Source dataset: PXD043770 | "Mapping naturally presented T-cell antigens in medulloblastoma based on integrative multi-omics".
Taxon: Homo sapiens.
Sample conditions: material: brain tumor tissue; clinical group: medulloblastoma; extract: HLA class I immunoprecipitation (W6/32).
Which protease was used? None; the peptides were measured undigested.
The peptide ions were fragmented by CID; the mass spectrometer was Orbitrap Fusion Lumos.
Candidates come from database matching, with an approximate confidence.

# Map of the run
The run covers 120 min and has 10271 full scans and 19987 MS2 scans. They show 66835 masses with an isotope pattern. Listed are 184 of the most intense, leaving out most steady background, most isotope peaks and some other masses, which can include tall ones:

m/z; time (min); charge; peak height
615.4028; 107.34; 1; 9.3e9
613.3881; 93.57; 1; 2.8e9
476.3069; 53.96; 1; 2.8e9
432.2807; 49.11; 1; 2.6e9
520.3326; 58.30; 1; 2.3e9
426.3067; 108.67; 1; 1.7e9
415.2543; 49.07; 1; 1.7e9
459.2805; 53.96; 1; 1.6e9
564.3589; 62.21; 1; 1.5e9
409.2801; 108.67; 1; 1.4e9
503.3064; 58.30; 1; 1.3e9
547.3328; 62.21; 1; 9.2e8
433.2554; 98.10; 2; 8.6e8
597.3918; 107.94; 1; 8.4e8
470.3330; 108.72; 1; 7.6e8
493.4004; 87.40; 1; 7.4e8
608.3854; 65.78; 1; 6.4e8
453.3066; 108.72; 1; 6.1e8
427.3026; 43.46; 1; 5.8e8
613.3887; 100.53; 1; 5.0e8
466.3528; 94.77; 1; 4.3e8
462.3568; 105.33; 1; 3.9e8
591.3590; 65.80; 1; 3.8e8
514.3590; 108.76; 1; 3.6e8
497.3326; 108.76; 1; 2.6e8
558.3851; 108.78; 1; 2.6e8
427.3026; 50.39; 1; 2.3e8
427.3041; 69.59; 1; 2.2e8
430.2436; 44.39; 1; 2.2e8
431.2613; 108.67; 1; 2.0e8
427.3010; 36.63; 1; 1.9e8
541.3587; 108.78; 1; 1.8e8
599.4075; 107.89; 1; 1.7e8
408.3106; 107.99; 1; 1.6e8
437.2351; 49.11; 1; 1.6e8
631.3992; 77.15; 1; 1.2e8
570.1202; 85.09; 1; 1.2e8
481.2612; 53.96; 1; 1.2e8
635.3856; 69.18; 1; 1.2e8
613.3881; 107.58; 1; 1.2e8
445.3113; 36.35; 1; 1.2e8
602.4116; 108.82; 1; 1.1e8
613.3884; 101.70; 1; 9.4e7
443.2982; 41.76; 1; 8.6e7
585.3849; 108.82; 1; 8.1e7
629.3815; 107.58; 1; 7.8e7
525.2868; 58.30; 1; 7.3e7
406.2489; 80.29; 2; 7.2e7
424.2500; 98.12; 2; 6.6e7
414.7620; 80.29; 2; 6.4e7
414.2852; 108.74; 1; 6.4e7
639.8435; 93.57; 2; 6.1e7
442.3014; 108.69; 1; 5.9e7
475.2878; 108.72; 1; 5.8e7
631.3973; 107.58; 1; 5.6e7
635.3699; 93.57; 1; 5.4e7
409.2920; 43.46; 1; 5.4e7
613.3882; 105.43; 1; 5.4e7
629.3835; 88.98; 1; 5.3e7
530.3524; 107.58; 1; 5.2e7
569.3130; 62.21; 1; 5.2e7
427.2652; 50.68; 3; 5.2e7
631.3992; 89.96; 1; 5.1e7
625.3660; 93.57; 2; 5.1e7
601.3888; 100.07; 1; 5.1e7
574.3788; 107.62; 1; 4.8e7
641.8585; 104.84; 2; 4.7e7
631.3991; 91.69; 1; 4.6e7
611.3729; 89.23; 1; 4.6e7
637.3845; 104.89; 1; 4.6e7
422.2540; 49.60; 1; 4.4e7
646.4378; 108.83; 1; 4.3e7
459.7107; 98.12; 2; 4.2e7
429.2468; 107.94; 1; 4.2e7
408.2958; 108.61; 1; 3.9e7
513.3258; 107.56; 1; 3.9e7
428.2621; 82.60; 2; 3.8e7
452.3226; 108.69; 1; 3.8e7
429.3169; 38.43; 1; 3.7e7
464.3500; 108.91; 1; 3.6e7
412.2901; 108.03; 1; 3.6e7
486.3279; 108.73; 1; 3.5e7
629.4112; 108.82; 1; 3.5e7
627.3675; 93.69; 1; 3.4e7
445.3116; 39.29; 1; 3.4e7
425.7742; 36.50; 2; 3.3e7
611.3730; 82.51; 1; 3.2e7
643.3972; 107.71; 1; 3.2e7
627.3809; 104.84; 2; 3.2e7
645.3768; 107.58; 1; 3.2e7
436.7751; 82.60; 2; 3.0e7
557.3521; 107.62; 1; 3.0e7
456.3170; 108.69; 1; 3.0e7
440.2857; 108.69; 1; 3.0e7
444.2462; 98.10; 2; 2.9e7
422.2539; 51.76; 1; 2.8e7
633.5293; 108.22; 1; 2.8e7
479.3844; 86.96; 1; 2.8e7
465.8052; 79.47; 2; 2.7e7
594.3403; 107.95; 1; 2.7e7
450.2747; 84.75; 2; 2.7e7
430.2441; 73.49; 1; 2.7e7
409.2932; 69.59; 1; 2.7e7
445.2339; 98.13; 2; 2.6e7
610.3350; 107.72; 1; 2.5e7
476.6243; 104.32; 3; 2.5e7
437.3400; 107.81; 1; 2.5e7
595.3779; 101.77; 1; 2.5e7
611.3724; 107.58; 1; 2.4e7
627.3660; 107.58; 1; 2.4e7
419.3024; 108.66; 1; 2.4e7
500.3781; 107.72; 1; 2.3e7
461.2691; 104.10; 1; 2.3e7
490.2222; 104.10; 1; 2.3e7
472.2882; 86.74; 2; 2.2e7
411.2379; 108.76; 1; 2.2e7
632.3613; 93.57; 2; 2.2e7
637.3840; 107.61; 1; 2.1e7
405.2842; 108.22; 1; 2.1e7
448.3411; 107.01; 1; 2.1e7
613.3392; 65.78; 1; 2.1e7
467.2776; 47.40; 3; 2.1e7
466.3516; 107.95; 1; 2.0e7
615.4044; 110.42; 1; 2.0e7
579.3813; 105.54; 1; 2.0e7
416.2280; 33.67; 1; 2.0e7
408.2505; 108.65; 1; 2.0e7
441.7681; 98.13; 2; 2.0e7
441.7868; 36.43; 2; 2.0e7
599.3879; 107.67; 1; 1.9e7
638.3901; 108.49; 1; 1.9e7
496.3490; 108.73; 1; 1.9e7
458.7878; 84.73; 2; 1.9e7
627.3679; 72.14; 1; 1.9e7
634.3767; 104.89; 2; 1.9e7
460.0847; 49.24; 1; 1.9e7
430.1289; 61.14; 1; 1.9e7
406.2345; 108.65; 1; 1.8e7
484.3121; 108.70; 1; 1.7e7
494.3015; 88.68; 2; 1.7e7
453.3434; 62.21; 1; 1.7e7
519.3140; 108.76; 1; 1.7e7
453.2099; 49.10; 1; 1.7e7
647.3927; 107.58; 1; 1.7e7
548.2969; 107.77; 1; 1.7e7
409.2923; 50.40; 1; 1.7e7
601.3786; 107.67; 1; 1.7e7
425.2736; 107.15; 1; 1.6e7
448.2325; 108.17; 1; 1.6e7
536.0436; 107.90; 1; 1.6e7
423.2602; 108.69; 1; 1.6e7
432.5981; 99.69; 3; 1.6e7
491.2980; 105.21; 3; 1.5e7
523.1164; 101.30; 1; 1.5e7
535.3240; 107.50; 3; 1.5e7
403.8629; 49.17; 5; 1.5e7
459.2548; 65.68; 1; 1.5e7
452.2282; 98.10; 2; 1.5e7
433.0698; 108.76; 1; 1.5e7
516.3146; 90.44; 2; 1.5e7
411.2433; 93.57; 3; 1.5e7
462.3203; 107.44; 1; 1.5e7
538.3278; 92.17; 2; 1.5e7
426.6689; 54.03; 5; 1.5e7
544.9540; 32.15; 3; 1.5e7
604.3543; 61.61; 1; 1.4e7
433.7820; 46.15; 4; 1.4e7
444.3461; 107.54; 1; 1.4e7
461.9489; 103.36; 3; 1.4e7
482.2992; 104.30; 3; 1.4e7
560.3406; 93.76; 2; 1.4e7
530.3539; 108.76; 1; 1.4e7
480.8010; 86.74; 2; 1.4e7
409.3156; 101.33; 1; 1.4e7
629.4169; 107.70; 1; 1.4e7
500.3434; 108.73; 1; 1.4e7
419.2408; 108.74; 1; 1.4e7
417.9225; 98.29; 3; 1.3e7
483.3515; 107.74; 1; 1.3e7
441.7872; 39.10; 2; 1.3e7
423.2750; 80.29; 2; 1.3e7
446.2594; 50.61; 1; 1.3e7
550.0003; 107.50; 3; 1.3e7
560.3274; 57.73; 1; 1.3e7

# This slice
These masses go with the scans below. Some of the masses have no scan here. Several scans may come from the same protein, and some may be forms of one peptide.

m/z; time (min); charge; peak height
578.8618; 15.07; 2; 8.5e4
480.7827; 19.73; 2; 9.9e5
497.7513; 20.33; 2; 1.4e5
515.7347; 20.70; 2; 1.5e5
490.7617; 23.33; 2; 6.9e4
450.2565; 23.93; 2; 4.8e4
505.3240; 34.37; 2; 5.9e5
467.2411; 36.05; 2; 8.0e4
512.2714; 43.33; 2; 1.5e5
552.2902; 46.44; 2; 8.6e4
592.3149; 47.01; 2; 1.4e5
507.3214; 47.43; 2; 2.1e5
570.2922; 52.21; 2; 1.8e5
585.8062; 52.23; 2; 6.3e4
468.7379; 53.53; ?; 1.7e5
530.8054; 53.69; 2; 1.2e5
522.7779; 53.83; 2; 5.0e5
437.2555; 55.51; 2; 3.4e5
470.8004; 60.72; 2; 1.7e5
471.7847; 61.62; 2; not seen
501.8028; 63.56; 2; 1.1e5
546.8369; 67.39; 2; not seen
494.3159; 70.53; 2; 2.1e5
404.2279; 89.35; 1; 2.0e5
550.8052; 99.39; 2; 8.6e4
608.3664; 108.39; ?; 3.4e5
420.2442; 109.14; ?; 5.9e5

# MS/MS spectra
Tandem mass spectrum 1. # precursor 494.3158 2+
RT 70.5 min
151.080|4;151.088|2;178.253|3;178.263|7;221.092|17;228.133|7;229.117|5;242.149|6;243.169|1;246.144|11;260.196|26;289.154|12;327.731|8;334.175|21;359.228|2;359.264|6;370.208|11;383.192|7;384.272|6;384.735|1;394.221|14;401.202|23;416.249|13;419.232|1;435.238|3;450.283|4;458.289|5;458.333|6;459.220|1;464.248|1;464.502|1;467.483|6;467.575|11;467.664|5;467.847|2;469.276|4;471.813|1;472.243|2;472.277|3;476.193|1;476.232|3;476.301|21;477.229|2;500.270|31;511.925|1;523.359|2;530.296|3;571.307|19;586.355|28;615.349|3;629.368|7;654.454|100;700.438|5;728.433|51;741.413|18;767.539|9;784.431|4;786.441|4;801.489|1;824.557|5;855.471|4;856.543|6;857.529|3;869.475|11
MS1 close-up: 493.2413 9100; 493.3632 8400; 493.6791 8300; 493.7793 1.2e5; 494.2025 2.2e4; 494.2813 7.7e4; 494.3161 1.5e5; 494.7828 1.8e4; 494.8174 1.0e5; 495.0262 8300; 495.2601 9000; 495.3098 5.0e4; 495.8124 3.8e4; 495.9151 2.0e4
Candidates: {"YGLPVVVKL": 0.99}
Source protein: Catenin beta-1 (CTNNB1, P35222)
Annotation: 260.196 = y2; 359.264 = y3; 458.333 = y4; 654.454 = y6; 327.731 = y6++; 767.539 = y7; 384.272 = y7++; 824.557 = y8; 221.092 = b2; 334.175 = b3; 530.296 = b5; 629.368 = b6; 728.433 = b7; 243.169 = y2-NH3; 700.438 = a7; 523.359 = internal PVVVK
Probable co-eluting peptide: SLAEVAGLQV (2+), giving 246.144 = y2; 359.228 = y3; 401.202 = b4; 416.249 = y4; 500.270 = b5; 571.307 = b6; 586.355 = y6; 741.413 = b8; 869.475 = b9

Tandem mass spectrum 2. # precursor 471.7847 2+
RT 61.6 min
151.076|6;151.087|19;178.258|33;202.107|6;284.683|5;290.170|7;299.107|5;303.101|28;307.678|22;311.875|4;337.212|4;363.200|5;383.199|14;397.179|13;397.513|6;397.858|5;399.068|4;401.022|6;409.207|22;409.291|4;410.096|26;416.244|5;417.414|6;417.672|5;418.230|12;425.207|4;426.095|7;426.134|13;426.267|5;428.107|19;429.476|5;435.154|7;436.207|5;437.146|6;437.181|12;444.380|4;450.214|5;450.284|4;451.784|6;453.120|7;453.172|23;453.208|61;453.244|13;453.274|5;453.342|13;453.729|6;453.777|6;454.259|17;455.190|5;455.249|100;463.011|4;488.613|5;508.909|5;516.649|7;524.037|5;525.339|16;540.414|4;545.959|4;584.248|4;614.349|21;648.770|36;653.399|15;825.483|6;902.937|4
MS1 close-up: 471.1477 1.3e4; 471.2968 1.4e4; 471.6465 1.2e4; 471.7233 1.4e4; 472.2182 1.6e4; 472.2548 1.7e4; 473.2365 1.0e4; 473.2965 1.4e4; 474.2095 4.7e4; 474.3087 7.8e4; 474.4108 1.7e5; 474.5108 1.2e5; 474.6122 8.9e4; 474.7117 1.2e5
Candidates: {"ALIQVQATV": 0.90}
Source protein: Solute carrier family 41 member 3 (SLC41A3, Q96GZ6) (or a close relative)
Annotation: 290.170 = y3; 418.230 = y4; 426.267 = b4; 525.339 = b5; 653.399 = b6; 825.483 = b8

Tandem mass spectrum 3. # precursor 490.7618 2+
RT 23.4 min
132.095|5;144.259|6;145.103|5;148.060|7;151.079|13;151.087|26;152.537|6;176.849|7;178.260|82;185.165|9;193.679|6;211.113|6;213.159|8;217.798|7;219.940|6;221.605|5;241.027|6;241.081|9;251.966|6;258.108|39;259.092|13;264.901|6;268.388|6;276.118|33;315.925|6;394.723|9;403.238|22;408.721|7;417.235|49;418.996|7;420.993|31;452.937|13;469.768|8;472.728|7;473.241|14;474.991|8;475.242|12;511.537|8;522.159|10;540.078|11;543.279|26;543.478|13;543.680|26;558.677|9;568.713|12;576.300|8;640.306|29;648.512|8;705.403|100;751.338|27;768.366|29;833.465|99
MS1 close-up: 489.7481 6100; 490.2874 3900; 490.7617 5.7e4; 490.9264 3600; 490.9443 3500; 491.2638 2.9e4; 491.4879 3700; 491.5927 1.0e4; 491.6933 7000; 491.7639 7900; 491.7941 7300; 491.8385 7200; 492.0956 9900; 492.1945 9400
Candidates: {"VLQGHAVQE": 0.90}
Source protein: Alpha-1-antiproteinase (SERPINA1, P34955, Bos taurus), a common contaminant
Annotation: 148.060 = y1; 276.118 = y2; 640.306 = y6; 768.366 = y7; 213.159 = b2; 705.403 = b7; 833.465 = b8; 417.235 = b8++; 258.108 = y2-H2O; 259.092 = y2-NH3; 751.338 = y7-NH3; 408.721 = b8-NH3++; 185.165 = a2

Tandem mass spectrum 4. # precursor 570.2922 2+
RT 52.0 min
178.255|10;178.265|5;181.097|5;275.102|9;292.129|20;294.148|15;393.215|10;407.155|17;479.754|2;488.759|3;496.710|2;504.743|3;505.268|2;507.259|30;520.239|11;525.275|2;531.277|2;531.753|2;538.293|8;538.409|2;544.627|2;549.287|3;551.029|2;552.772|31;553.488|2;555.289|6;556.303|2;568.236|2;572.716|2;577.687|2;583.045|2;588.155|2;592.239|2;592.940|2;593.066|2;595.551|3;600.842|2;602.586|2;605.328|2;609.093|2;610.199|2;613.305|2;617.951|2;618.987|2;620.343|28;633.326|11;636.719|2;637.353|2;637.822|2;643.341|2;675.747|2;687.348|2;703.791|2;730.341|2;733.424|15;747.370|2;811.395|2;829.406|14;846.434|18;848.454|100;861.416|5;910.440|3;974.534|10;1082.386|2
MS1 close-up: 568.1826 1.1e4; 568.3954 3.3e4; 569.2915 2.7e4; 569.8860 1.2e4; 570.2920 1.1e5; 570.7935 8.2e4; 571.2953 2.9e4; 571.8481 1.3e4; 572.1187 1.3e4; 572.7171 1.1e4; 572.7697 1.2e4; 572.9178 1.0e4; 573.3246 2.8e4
Candidates: {"YQDLLNVKM(+15.99)": 0.99}
Source protein: Vimentin (VIM, P08670) (or a close relative)
Annotation: 294.148 = y2; 393.215 = y3; 507.259 = y4; 620.343 = y5; 733.424 = y6; 848.454 = y7; 488.759 = y8++; 292.129 = b2; 407.155 = b3; 520.239 = b4; 633.326 = b5; 747.370 = b6; 846.434 = b7; 974.534 = b8; 479.754 = y8-H2O++; 275.102 = b2-NH3; 730.341 = b6-NH3; 829.406 = b7-NH3; 605.328 = a5; 538.293 = precursor-CH4SO++

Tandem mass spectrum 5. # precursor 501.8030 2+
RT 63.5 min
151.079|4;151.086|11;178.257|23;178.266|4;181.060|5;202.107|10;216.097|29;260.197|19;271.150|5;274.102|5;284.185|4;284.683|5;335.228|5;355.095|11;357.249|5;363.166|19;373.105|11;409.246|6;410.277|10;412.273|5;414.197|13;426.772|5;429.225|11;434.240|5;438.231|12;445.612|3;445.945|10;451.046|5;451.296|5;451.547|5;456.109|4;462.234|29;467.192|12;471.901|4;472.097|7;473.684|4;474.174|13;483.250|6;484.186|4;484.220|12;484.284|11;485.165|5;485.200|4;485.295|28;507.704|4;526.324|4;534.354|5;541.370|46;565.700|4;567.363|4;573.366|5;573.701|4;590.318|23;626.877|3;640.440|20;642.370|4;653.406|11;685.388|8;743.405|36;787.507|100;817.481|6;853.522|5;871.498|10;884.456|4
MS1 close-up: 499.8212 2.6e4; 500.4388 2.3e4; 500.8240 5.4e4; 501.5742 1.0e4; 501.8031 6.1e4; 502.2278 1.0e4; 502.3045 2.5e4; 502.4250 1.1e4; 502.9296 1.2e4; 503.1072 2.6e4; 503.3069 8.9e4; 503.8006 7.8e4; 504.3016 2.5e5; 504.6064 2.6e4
Candidates: {"SQFVPALKI": 0.99}
Source protein: Probable phospholipid-transporting ATPase IIB (ATP9B, O43861)
Annotation: 260.197 = y2; 541.370 = y5; 640.440 = y6; 787.507 = y7; 216.097 = b2; 363.166 = b3; 462.234 = b4; 743.405 = b7; 871.498 = b8; 434.240 = a4; 410.277 = internal PALK

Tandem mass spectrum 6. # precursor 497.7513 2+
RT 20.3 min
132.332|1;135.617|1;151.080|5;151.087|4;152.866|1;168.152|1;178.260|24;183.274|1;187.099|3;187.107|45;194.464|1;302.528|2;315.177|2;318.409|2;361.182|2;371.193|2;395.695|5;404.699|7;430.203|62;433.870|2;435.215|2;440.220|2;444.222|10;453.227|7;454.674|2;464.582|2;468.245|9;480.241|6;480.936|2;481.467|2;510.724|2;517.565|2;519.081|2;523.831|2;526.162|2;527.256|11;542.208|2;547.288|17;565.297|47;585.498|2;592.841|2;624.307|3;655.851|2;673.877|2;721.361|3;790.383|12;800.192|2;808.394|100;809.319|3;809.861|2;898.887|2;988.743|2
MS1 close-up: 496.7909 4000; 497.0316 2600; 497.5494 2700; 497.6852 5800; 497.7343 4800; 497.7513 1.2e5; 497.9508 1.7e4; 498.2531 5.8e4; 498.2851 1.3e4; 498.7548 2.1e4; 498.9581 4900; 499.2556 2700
Candidates: {"GTRDPPPSPA": 0.99}
Source protein: Protein HEG homolog 1 (HEG1, Q9ULI3)
Annotation: 187.107 = y2; 371.193 = y4; 468.245 = y5; 565.297 = y6; 315.177 = b3; 430.203 = b4; 527.256 = b5; 624.307 = b6; 721.361 = b7; 361.182 = b7++; 808.394 = b8; 404.699 = b8++; 453.227 = b9++; 547.288 = y6-H2O; 790.383 = b8-H2O; 395.695 = b8-H2O++; 444.222 = b9-H2O++

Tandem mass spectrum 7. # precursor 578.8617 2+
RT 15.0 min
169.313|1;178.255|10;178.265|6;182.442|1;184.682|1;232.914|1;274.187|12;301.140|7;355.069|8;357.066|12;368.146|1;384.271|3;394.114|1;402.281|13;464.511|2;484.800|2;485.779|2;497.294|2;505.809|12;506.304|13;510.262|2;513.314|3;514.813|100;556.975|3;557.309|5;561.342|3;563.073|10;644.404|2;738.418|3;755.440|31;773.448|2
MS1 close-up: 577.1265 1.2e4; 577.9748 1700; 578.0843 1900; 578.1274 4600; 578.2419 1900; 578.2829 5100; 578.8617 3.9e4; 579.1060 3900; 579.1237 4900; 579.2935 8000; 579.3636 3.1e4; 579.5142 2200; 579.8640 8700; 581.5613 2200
Candidates: {"RVKELEVRK": 0.98}
Source protein: NADH dehydrogenase [ubiquinone] 1 beta subcomplex subunit 5, mitochondrial (NDUFB5, O43674)
Annotation: 402.281 = y3; 644.404 = y5; 773.448 = y6; 384.271 = b3; 513.314 = b4; 755.440 = b6; 505.809 = b8++; 738.418 = b6-NH3; 497.294 = b8-NH3++

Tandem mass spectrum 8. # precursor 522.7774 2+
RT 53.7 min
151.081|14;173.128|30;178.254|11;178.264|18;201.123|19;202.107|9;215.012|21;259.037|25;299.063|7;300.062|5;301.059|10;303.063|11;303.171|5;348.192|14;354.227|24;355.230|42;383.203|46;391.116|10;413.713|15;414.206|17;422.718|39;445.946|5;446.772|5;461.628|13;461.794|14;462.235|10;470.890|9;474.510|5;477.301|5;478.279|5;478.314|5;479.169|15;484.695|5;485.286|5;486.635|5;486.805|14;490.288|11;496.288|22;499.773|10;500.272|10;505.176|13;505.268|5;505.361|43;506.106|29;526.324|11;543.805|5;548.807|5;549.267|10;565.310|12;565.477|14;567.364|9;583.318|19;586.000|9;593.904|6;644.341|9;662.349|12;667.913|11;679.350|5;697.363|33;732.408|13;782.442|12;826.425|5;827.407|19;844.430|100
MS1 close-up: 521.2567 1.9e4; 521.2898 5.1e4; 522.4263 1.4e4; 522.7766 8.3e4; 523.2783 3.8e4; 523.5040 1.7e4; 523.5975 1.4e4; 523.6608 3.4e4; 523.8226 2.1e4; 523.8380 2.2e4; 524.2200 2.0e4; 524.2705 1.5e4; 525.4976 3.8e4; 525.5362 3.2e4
Candidates: {"SLFNSIHQV": 0.99}
Source protein: Rap guanine nucleotide exchange factor 3 (RAPGEF3, O95398)
Annotation: 383.203 = y3; 496.288 = y4; 583.318 = y5; 697.363 = y6; 844.430 = y7; 422.718 = y7++; 201.123 = b2; 348.192 = b3; 462.235 = b4; 549.267 = b5; 662.349 = b6; 478.279 = y4-H2O; 565.310 = y5-H2O; 679.350 = y6-H2O; 826.425 = y7-H2O; 827.407 = y7-NH3; 413.713 = y7-H2O++; 414.206 = y7-NH3++; 644.341 = b6-H2O; 173.128 = a2

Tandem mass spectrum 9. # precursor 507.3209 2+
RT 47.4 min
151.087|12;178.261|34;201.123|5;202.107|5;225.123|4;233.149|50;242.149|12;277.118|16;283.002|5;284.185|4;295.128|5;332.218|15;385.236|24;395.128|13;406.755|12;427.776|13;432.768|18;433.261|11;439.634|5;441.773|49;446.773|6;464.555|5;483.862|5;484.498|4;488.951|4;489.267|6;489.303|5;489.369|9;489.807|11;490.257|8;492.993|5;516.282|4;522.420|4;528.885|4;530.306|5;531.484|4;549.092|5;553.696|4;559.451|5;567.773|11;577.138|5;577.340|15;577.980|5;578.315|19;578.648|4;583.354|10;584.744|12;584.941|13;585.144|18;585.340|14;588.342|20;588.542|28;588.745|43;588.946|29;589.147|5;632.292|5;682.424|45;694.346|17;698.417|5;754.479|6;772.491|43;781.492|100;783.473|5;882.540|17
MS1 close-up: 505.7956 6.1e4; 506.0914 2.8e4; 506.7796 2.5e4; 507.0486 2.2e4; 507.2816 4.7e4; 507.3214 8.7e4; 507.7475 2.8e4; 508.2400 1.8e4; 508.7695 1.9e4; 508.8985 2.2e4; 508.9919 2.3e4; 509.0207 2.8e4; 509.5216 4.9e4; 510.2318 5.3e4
Candidates: {"LQNKVVVTI": 0.99}
Source protein: RCC1 and BTB domain-containing protein 2 (RCBTB2, O95199)
Annotation: 233.149 = y2; 332.218 = y3; 772.491 = y7; 242.149 = b2; 583.354 = b5; 682.424 = b6; 781.492 = b7; 882.540 = b8; 441.773 = b8++; 754.479 = y7-H2O; 225.123 = b2-NH3; 432.768 = b8-H2O++; 433.261 = b8-NH3++; 201.123 = internal VT

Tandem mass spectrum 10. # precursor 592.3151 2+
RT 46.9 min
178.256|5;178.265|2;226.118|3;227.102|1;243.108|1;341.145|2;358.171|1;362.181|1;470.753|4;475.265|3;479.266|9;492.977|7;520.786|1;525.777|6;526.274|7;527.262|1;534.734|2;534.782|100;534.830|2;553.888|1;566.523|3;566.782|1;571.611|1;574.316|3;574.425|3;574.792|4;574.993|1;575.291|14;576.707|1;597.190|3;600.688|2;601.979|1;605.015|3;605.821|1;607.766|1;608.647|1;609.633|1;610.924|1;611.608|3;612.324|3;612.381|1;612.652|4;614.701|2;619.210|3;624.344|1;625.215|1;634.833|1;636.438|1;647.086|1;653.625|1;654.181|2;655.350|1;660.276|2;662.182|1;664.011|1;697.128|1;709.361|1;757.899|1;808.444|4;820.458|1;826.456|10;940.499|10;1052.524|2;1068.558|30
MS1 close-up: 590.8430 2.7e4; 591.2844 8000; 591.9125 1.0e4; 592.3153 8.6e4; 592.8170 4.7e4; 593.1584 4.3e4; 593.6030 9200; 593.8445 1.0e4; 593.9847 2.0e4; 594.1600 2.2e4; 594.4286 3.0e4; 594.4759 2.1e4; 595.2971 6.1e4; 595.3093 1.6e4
Candidates: {"(-17.03)-QHLLHTLNQP": 0.99}
Source protein: Alpha-1-antiproteinase (SERPINA1, P34955, Bos taurus), a common contaminant
Annotation: 358.171 = y3; 709.361 = y6; 362.181 = b3; 475.265 = b4; 612.324 = b5; 826.456 = b7; 940.499 = b8; 470.753 = b8++; 1068.558 = b9; 534.782 = b9++; 226.118 = y2-H2O; 227.102 = y2-NH3; 341.145 = y3-NH3; 808.444 = b7-H2O; 525.777 = b9-H2O++; 526.274 = b9-NH3++; 243.108 = internal NQ

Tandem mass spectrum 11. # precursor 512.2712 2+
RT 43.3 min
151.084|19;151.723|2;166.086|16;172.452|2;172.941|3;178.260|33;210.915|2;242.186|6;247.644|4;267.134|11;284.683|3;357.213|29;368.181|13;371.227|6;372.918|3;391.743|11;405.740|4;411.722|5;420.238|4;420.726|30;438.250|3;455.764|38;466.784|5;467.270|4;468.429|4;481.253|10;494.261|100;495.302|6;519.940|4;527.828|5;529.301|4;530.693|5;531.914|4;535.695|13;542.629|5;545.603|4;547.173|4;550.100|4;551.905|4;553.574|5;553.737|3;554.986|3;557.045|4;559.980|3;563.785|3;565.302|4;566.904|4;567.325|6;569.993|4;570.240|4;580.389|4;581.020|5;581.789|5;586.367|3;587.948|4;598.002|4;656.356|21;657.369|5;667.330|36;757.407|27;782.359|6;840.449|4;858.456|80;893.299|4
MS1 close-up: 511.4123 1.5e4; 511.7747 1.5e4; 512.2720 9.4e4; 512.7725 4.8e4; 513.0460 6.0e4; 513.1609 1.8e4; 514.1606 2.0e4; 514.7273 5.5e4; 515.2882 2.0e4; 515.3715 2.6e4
Candidates: {"KLDPTTTTF": 0.99}
Source protein: Protein NDRG4 (NDRG4, Q9ULP0)
Annotation: 166.086 = y1; 267.134 = y2; 368.181 = y3; 667.330 = y6; 782.359 = y7; 242.186 = b2; 357.213 = b3; 656.356 = b6; 757.407 = b7; 858.456 = b8; 840.449 = b8-H2O; 420.726 = b8-H2O++

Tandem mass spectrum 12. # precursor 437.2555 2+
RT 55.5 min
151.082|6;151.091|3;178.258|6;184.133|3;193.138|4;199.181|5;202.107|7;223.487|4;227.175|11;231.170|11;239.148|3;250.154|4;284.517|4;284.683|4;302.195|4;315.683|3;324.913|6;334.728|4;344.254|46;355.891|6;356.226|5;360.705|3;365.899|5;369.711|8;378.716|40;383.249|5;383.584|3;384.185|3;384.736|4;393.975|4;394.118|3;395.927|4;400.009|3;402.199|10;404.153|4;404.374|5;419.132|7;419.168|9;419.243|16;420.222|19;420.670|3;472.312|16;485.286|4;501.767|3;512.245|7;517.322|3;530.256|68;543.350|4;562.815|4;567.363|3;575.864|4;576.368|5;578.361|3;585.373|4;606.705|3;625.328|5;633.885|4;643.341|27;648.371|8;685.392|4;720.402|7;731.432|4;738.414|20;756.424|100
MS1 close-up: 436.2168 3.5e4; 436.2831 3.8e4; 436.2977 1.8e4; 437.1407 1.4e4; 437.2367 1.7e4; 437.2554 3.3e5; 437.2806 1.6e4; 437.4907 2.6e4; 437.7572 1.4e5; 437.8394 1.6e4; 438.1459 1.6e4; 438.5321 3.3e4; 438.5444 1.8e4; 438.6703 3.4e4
Candidates: {"AASTAQLLV": 0.99}
Source protein: Talin-1 (TLN1, Q9Y490) (or a close relative)
Annotation: 231.170 = y2; 344.254 = y3; 472.312 = y4; 543.350 = y5; 731.432 = y7; 402.199 = b5; 530.256 = b6; 643.341 = b7; 756.424 = b8; 384.185 = b5-H2O; 512.245 = b6-H2O; 625.328 = b7-H2O; 738.414 = b8-H2O; 199.181 = internal LL-CO; 227.175 = internal LL

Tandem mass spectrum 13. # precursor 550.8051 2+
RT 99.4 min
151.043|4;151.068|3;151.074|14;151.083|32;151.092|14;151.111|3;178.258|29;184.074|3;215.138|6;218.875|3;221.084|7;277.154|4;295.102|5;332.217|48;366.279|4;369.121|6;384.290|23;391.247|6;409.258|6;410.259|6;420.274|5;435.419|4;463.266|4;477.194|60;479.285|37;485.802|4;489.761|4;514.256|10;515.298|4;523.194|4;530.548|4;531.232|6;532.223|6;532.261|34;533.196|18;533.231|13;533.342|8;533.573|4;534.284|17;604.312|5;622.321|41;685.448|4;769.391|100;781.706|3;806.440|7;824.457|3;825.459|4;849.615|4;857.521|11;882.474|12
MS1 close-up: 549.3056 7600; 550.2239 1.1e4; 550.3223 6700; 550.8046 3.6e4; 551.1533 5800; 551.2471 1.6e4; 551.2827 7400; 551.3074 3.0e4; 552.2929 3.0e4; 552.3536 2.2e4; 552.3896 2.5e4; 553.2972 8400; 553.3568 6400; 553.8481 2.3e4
Candidates: {"YLPTFFLTV": 0.95}
Source protein: Very long chain fatty acid elongase 2 (ELOVL2, Q9NXB9)
Annotation: 332.217 = y3; 479.285 = y4; 824.457 = y7; 277.154 = b2; 622.321 = b5; 769.391 = b6; 882.474 = b7; 806.440 = y7-H2O; 604.312 = b5-H2O; 825.459 = y7 isotope

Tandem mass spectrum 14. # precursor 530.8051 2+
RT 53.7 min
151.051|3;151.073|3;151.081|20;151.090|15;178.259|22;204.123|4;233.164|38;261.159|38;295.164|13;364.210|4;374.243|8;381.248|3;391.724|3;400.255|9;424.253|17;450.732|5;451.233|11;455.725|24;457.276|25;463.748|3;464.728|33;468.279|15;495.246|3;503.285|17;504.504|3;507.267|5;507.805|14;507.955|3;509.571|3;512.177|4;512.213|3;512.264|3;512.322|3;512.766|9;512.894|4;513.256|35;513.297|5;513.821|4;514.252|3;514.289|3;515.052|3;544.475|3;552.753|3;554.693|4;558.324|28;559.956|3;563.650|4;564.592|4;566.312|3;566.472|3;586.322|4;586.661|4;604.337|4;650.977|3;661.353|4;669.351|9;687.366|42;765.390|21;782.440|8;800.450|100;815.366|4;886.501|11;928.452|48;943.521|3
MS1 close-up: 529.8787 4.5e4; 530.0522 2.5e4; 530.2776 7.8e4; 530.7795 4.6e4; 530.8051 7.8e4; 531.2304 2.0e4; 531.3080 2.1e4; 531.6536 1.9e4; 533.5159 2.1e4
Candidates: {"FLIETGPKGV": 0.99}
Source protein: Tensin-2 (TNS2, Q63HR2)
Annotation: 400.255 = y4; 457.276 = y5; 558.324 = y6; 687.366 = y7; 800.450 = y8; 261.159 = b2; 374.243 = b3; 503.285 = b4; 604.337 = b5; 661.353 = b6; 886.501 = b8; 943.521 = b9; 669.351 = y7-H2O; 782.440 = y8-H2O; 391.724 = y8-H2O++; 586.322 = b5-H2O; 463.748 = b9-NH3++; 233.164 = a2

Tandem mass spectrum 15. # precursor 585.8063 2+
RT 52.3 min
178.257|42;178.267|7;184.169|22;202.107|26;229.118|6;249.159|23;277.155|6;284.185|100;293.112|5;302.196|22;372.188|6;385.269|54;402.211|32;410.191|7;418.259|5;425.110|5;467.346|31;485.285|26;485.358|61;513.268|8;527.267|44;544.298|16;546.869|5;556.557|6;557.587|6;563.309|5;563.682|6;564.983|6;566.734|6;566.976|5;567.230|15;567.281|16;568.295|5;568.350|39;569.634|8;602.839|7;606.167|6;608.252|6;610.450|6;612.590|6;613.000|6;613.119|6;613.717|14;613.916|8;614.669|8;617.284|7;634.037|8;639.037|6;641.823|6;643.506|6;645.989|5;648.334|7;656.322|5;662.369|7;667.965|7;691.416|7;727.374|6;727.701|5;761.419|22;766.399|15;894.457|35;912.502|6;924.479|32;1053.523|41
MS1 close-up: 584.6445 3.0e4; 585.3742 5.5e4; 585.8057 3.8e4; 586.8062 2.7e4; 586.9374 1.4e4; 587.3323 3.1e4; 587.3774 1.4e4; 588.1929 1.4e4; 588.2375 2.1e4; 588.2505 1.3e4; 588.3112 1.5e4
Candidates: {"YLQDKIYEV": 0.99}
Source protein: Chromodomain Y-like protein 2 (CDYL2, Q8N8U2)
Annotation: 410.191 = y3; 766.399 = y6; 894.457 = y7; 277.155 = b2; 648.334 = b5; 761.419 = b6; 924.479 = b7; 1053.523 = b8; 527.267 = b8++; 229.118 = y2-H2O; 249.159 = a2; 372.188 = internal QDK

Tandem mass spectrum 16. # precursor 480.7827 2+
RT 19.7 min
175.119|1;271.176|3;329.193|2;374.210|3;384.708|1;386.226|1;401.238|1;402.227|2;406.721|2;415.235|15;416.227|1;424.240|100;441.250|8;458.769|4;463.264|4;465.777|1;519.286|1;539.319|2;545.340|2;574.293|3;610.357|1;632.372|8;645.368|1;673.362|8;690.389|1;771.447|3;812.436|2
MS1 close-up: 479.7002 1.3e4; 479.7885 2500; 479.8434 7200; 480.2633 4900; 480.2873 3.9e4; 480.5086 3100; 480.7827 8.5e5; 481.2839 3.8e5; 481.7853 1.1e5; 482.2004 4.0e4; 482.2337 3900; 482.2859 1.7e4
Candidates: {"ATRSSAVRL": 0.99}
Source protein: Vimentin (VIM, P08670)
Annotation: 545.340 = y5; 632.372 = y6; 329.193 = b3; 416.227 = b4; 574.293 = b6; 673.362 = b7; 415.235 = b8++; 271.176 = y2-NH3; 771.447 = y7-NH3; 386.226 = y7-NH3++; 812.436 = b8-NH3; 406.721 = b8-NH3++; 645.368 = a7

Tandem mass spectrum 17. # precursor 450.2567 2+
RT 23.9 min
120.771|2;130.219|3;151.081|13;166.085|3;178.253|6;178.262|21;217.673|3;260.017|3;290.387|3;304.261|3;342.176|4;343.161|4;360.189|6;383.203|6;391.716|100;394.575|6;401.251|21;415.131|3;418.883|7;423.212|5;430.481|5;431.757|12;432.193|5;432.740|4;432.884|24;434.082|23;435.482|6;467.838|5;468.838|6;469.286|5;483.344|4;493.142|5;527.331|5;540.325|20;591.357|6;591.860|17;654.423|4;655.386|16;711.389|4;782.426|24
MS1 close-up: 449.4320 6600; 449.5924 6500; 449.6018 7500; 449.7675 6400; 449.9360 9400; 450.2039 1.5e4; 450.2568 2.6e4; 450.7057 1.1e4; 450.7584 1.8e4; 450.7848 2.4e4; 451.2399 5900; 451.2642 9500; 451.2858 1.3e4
Candidates: {"RLQAAGNAV": 0.98}
Source protein: Talin-1 (TLN1, Q9Y490) (or a close relative)
Annotation: 360.189 = y4; 469.286 = b4; 540.325 = b5; 711.389 = b7; 782.426 = b8; 391.716 = b8++; 342.176 = y4-H2O; 343.161 = y4-NH3; 383.203 = b8-NH3++

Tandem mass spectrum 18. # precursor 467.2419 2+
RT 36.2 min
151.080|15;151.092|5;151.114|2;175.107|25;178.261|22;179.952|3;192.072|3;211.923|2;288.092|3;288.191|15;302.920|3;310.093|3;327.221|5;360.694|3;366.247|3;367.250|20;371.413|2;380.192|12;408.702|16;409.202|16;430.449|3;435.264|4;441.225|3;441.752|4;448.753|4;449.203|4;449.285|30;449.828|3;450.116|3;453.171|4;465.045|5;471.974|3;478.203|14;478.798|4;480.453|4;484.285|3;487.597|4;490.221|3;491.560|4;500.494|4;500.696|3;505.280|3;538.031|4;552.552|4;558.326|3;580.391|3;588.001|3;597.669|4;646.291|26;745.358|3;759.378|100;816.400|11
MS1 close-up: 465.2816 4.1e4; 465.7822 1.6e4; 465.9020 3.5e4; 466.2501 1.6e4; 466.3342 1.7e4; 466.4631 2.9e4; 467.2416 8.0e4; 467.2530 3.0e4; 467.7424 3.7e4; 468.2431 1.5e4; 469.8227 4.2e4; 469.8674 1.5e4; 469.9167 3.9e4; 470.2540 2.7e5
Candidates: {"HQPDPAIGV": 0.90}
Source protein: GPI-anchor transamidase (PIGK, Q92643)
Annotation: 175.107 = y2; 288.191 = y3; 478.203 = b4; 646.291 = b6; 759.378 = b7; 380.192 = b7++; 816.400 = b8; 408.702 = b8++; 409.202 = b8++ isotope

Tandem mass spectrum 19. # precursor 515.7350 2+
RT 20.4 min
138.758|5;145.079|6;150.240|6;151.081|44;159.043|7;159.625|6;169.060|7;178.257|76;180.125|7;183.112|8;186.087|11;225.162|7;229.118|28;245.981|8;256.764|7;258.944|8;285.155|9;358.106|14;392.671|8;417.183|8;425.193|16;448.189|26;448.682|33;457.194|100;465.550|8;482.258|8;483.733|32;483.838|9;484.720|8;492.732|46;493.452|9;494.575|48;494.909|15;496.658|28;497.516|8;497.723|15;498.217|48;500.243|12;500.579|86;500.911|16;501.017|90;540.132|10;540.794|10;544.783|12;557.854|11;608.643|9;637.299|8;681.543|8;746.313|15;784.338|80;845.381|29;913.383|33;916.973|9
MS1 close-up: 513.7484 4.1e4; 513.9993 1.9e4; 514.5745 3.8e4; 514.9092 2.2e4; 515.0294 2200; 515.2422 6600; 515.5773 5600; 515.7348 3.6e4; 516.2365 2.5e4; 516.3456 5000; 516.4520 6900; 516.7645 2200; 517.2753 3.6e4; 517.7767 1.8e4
Candidates: {"GQVNHTM(+15.99)EV": 0.99}
Source protein: Protein NDRG4 (NDRG4, Q9ULP0)
Annotation: 746.313 = y6; 845.381 = y7; 186.087 = b2; 285.155 = b3; 637.299 = b6; 784.338 = b7; 392.671 = b7++; 913.383 = b8; 457.194 = b8++; 229.118 = y2-H2O; 169.060 = b2-NH3; 448.189 = b8-H2O++; 448.682 = b8-NH3++; 483.733 = precursor-CH4SO++

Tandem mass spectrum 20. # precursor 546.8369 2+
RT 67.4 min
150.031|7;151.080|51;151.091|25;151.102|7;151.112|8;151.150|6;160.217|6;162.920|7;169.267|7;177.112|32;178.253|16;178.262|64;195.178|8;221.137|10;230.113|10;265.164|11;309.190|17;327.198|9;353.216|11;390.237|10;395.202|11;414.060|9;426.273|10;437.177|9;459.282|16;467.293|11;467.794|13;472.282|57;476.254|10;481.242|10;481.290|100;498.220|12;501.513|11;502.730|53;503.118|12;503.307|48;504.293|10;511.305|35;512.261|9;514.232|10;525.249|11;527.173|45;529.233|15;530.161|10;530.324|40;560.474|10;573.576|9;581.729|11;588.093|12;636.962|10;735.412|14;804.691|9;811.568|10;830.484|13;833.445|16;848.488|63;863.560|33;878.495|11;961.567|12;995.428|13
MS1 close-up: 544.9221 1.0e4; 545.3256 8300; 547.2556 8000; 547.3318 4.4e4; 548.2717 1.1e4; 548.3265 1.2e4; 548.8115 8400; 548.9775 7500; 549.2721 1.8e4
Candidates: {"TQTKLYLIL": 0.90}
Source protein: SNF-related serine/threonine-protein kinase (SNRK, Q9NRH2)
Annotation: 863.560 = y7; 230.113 = b2; 735.412 = b6; 848.488 = b7; 961.567 = b8; 481.290 = b8++; 830.484 = b7-H2O; 472.282 = b8-H2O++; 390.237 = internal LYL

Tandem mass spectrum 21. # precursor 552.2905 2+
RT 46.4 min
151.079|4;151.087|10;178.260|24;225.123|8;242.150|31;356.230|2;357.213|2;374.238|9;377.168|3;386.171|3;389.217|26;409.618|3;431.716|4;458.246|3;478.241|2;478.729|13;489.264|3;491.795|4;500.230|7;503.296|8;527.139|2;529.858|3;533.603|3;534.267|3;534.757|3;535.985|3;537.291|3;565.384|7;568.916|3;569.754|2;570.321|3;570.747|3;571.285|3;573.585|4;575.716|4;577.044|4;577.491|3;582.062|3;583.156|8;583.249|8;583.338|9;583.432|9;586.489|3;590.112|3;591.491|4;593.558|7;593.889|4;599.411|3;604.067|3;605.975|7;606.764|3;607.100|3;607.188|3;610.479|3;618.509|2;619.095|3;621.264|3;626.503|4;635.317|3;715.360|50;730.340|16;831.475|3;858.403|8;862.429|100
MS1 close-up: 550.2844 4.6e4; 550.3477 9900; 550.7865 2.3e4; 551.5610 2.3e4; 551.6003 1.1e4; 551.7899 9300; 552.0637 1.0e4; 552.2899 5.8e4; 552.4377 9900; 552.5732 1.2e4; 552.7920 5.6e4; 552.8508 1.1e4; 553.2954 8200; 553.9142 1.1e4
Candidates: {"IQFPEDQKV": 0.99}
Source protein: Myosin light chain kinase, smooth muscle (MYLK, Q15746)
Annotation: 374.238 = y3; 489.264 = y4; 715.360 = y6; 862.429 = y7; 431.716 = y7++; 242.150 = b2; 389.217 = b3; 730.340 = b6; 858.403 = b7; 356.230 = y3-H2O; 357.213 = y3-NH3; 225.123 = b2-NH3

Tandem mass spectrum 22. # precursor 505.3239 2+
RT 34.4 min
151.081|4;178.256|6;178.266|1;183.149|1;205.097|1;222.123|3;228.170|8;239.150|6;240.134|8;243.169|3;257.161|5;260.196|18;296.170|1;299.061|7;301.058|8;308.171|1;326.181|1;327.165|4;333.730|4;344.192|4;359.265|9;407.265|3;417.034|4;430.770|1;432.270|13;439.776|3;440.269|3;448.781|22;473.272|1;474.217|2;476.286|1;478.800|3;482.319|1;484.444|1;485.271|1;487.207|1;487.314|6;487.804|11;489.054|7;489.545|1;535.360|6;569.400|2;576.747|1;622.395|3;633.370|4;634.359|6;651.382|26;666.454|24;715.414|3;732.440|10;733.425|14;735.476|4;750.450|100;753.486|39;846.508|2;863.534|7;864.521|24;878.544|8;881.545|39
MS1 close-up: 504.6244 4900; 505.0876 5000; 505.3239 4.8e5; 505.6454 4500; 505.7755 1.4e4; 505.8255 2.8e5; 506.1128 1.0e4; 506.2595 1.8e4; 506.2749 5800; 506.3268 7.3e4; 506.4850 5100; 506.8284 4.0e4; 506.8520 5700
Candidates: {"KQSPPIVKI": 0.99}
Source protein: Solute carrier family 41 member 3 (SLC41A3, Q96GZ6)
Annotation: 260.196 = y2; 359.265 = y3; 569.400 = y5; 666.454 = y6; 333.730 = y6++; 753.486 = y7; 881.545 = y8; 257.161 = b2; 344.192 = b3; 651.382 = b6; 750.450 = b7; 878.544 = b8; 439.776 = b8++; 243.169 = y2-NH3; 735.476 = y7-H2O; 863.534 = y8-H2O; 864.521 = y8-NH3; 432.270 = y8-H2O++; 239.150 = b2-H2O; 240.134 = b2-NH3; 326.181 = b3-H2O; 327.165 = b3-NH3; 633.370 = b6-H2O; 634.359 = b6-NH3; 732.440 = b7-H2O; 733.425 = b7-NH3; 430.770 = b8-H2O++; 228.170 = internal VK; 407.265 = internal PPIV; 535.360 = internal PPIVK

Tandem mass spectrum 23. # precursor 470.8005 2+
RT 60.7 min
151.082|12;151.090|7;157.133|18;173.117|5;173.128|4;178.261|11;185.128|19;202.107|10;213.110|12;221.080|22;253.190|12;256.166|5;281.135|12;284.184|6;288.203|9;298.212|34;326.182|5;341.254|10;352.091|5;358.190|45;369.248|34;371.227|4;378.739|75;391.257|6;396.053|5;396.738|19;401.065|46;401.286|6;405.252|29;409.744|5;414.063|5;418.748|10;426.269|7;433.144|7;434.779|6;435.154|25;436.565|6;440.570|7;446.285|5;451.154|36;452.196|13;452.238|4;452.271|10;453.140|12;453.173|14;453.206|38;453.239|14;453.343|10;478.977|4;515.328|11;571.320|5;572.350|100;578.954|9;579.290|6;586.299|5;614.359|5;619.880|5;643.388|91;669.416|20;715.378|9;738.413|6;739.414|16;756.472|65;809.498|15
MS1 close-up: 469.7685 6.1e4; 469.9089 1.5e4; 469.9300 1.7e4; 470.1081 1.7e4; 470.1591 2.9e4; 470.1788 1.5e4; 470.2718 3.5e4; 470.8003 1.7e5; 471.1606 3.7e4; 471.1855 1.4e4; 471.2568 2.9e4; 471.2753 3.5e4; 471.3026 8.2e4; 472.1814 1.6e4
Candidates: {"ALLAGNLRI": 0.99}
Source protein: Long-chain fatty acid transport protein 3 (SLC27A3, Q5K4L6)
Annotation: 288.203 = y2; 401.286 = y3; 515.328 = y4; 572.350 = y5; 643.388 = y6; 756.472 = y7; 378.739 = y7++; 185.128 = b2; 298.212 = b3; 369.248 = b4; 426.269 = b5; 809.498 = b8; 405.252 = b8++; 396.738 = b8-NH3++; 157.133 = a2; 341.254 = a4

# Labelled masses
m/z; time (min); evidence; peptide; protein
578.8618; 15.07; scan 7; RVKELEVRK; NDUFB5
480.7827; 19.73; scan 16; ATRSSAVRL; VIM
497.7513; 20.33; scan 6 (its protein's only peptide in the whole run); GTRDPPPSPA; HEG1 (rests on one peptide)
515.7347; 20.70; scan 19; GQVNHTM(+15.99)EV; NDRG4
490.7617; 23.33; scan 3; VLQGHAVQE; SERPINA1 of Bos taurus, a contaminant
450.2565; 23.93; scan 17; RLQAAGNAV; TLN1 (or a close relative)
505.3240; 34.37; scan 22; KQSPPIVKI; SLC41A3
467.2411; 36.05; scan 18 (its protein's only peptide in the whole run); HQPDPAIGV; PIGK (rests on one peptide)
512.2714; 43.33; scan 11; KLDPTTTTF; NDRG4
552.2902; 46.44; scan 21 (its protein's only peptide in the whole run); IQFPEDQKV; MYLK (rests on one peptide)
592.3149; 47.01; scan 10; (-17.03)-QHLLHTLNQP; SERPINA1 of Bos taurus, a contaminant
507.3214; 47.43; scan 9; LQNKVVVTI; RCBTB2
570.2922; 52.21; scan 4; YQDLLNVKM(+15.99); VIM (or a close relative)
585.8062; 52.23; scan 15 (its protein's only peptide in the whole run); YLQDKIYEV; CDYL2 (rests on one peptide)
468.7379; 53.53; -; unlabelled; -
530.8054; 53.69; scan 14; FLIETGPKGV; TNS2
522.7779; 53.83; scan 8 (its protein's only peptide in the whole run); SLFNSIHQV; RAPGEF3 (rests on one peptide)
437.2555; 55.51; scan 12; AASTAQLLV; TLN1 (or a close relative)
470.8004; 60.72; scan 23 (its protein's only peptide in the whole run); ALLAGNLRI; SLC27A3 (rests on one peptide)
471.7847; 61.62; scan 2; ALIQVQATV; SLC41A3 (or a close relative)
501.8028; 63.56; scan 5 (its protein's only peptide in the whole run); SQFVPALKI; ATP9B (rests on one peptide)
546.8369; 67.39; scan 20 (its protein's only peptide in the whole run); TQTKLYLIL; SNRK (rests on one peptide)
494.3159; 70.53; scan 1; YGLPVVVKL; CTNNB1
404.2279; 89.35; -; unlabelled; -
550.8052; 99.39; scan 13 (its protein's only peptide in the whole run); YLPTFFLTV; ELOVL2 (rests on one peptide)
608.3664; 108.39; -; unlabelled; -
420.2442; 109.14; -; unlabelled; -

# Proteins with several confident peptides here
- Scans 2 and 22: 2 peptides of Solute carrier family 41 member 3 (SLC41A3, Q96GZ6). These scans cover residues 148-156 and 273-281 of its 507 residues. 1 of the peptides could also come from a close relative.
- Scans 3 and 10: 2 peptides of Alpha-1-antiproteinase (SERPINA1, P34955, Bos taurus), a common contaminant. These scans cover residues 26-34 and 119-128 of its 416 residues.
- Scans 4 and 16: 2 peptides of Vimentin (VIM, P08670). These scans cover residues 62-70 and 383-391 of its 466 residues. 1 of the peptides could also come from a close relative.
- Scans 11 and 19: 2 peptides of Protein NDRG4 (NDRG4, Q9ULP0). These scans cover residues 249-257 and 342-350 of its 352 residues.
- Scans 12 and 17: 2 peptides of Talin-1 (TLN1, Q9Y490). These scans cover residues 2432-2440 and 2455-2463 of its 2541 residues. Each could also come from a close relative.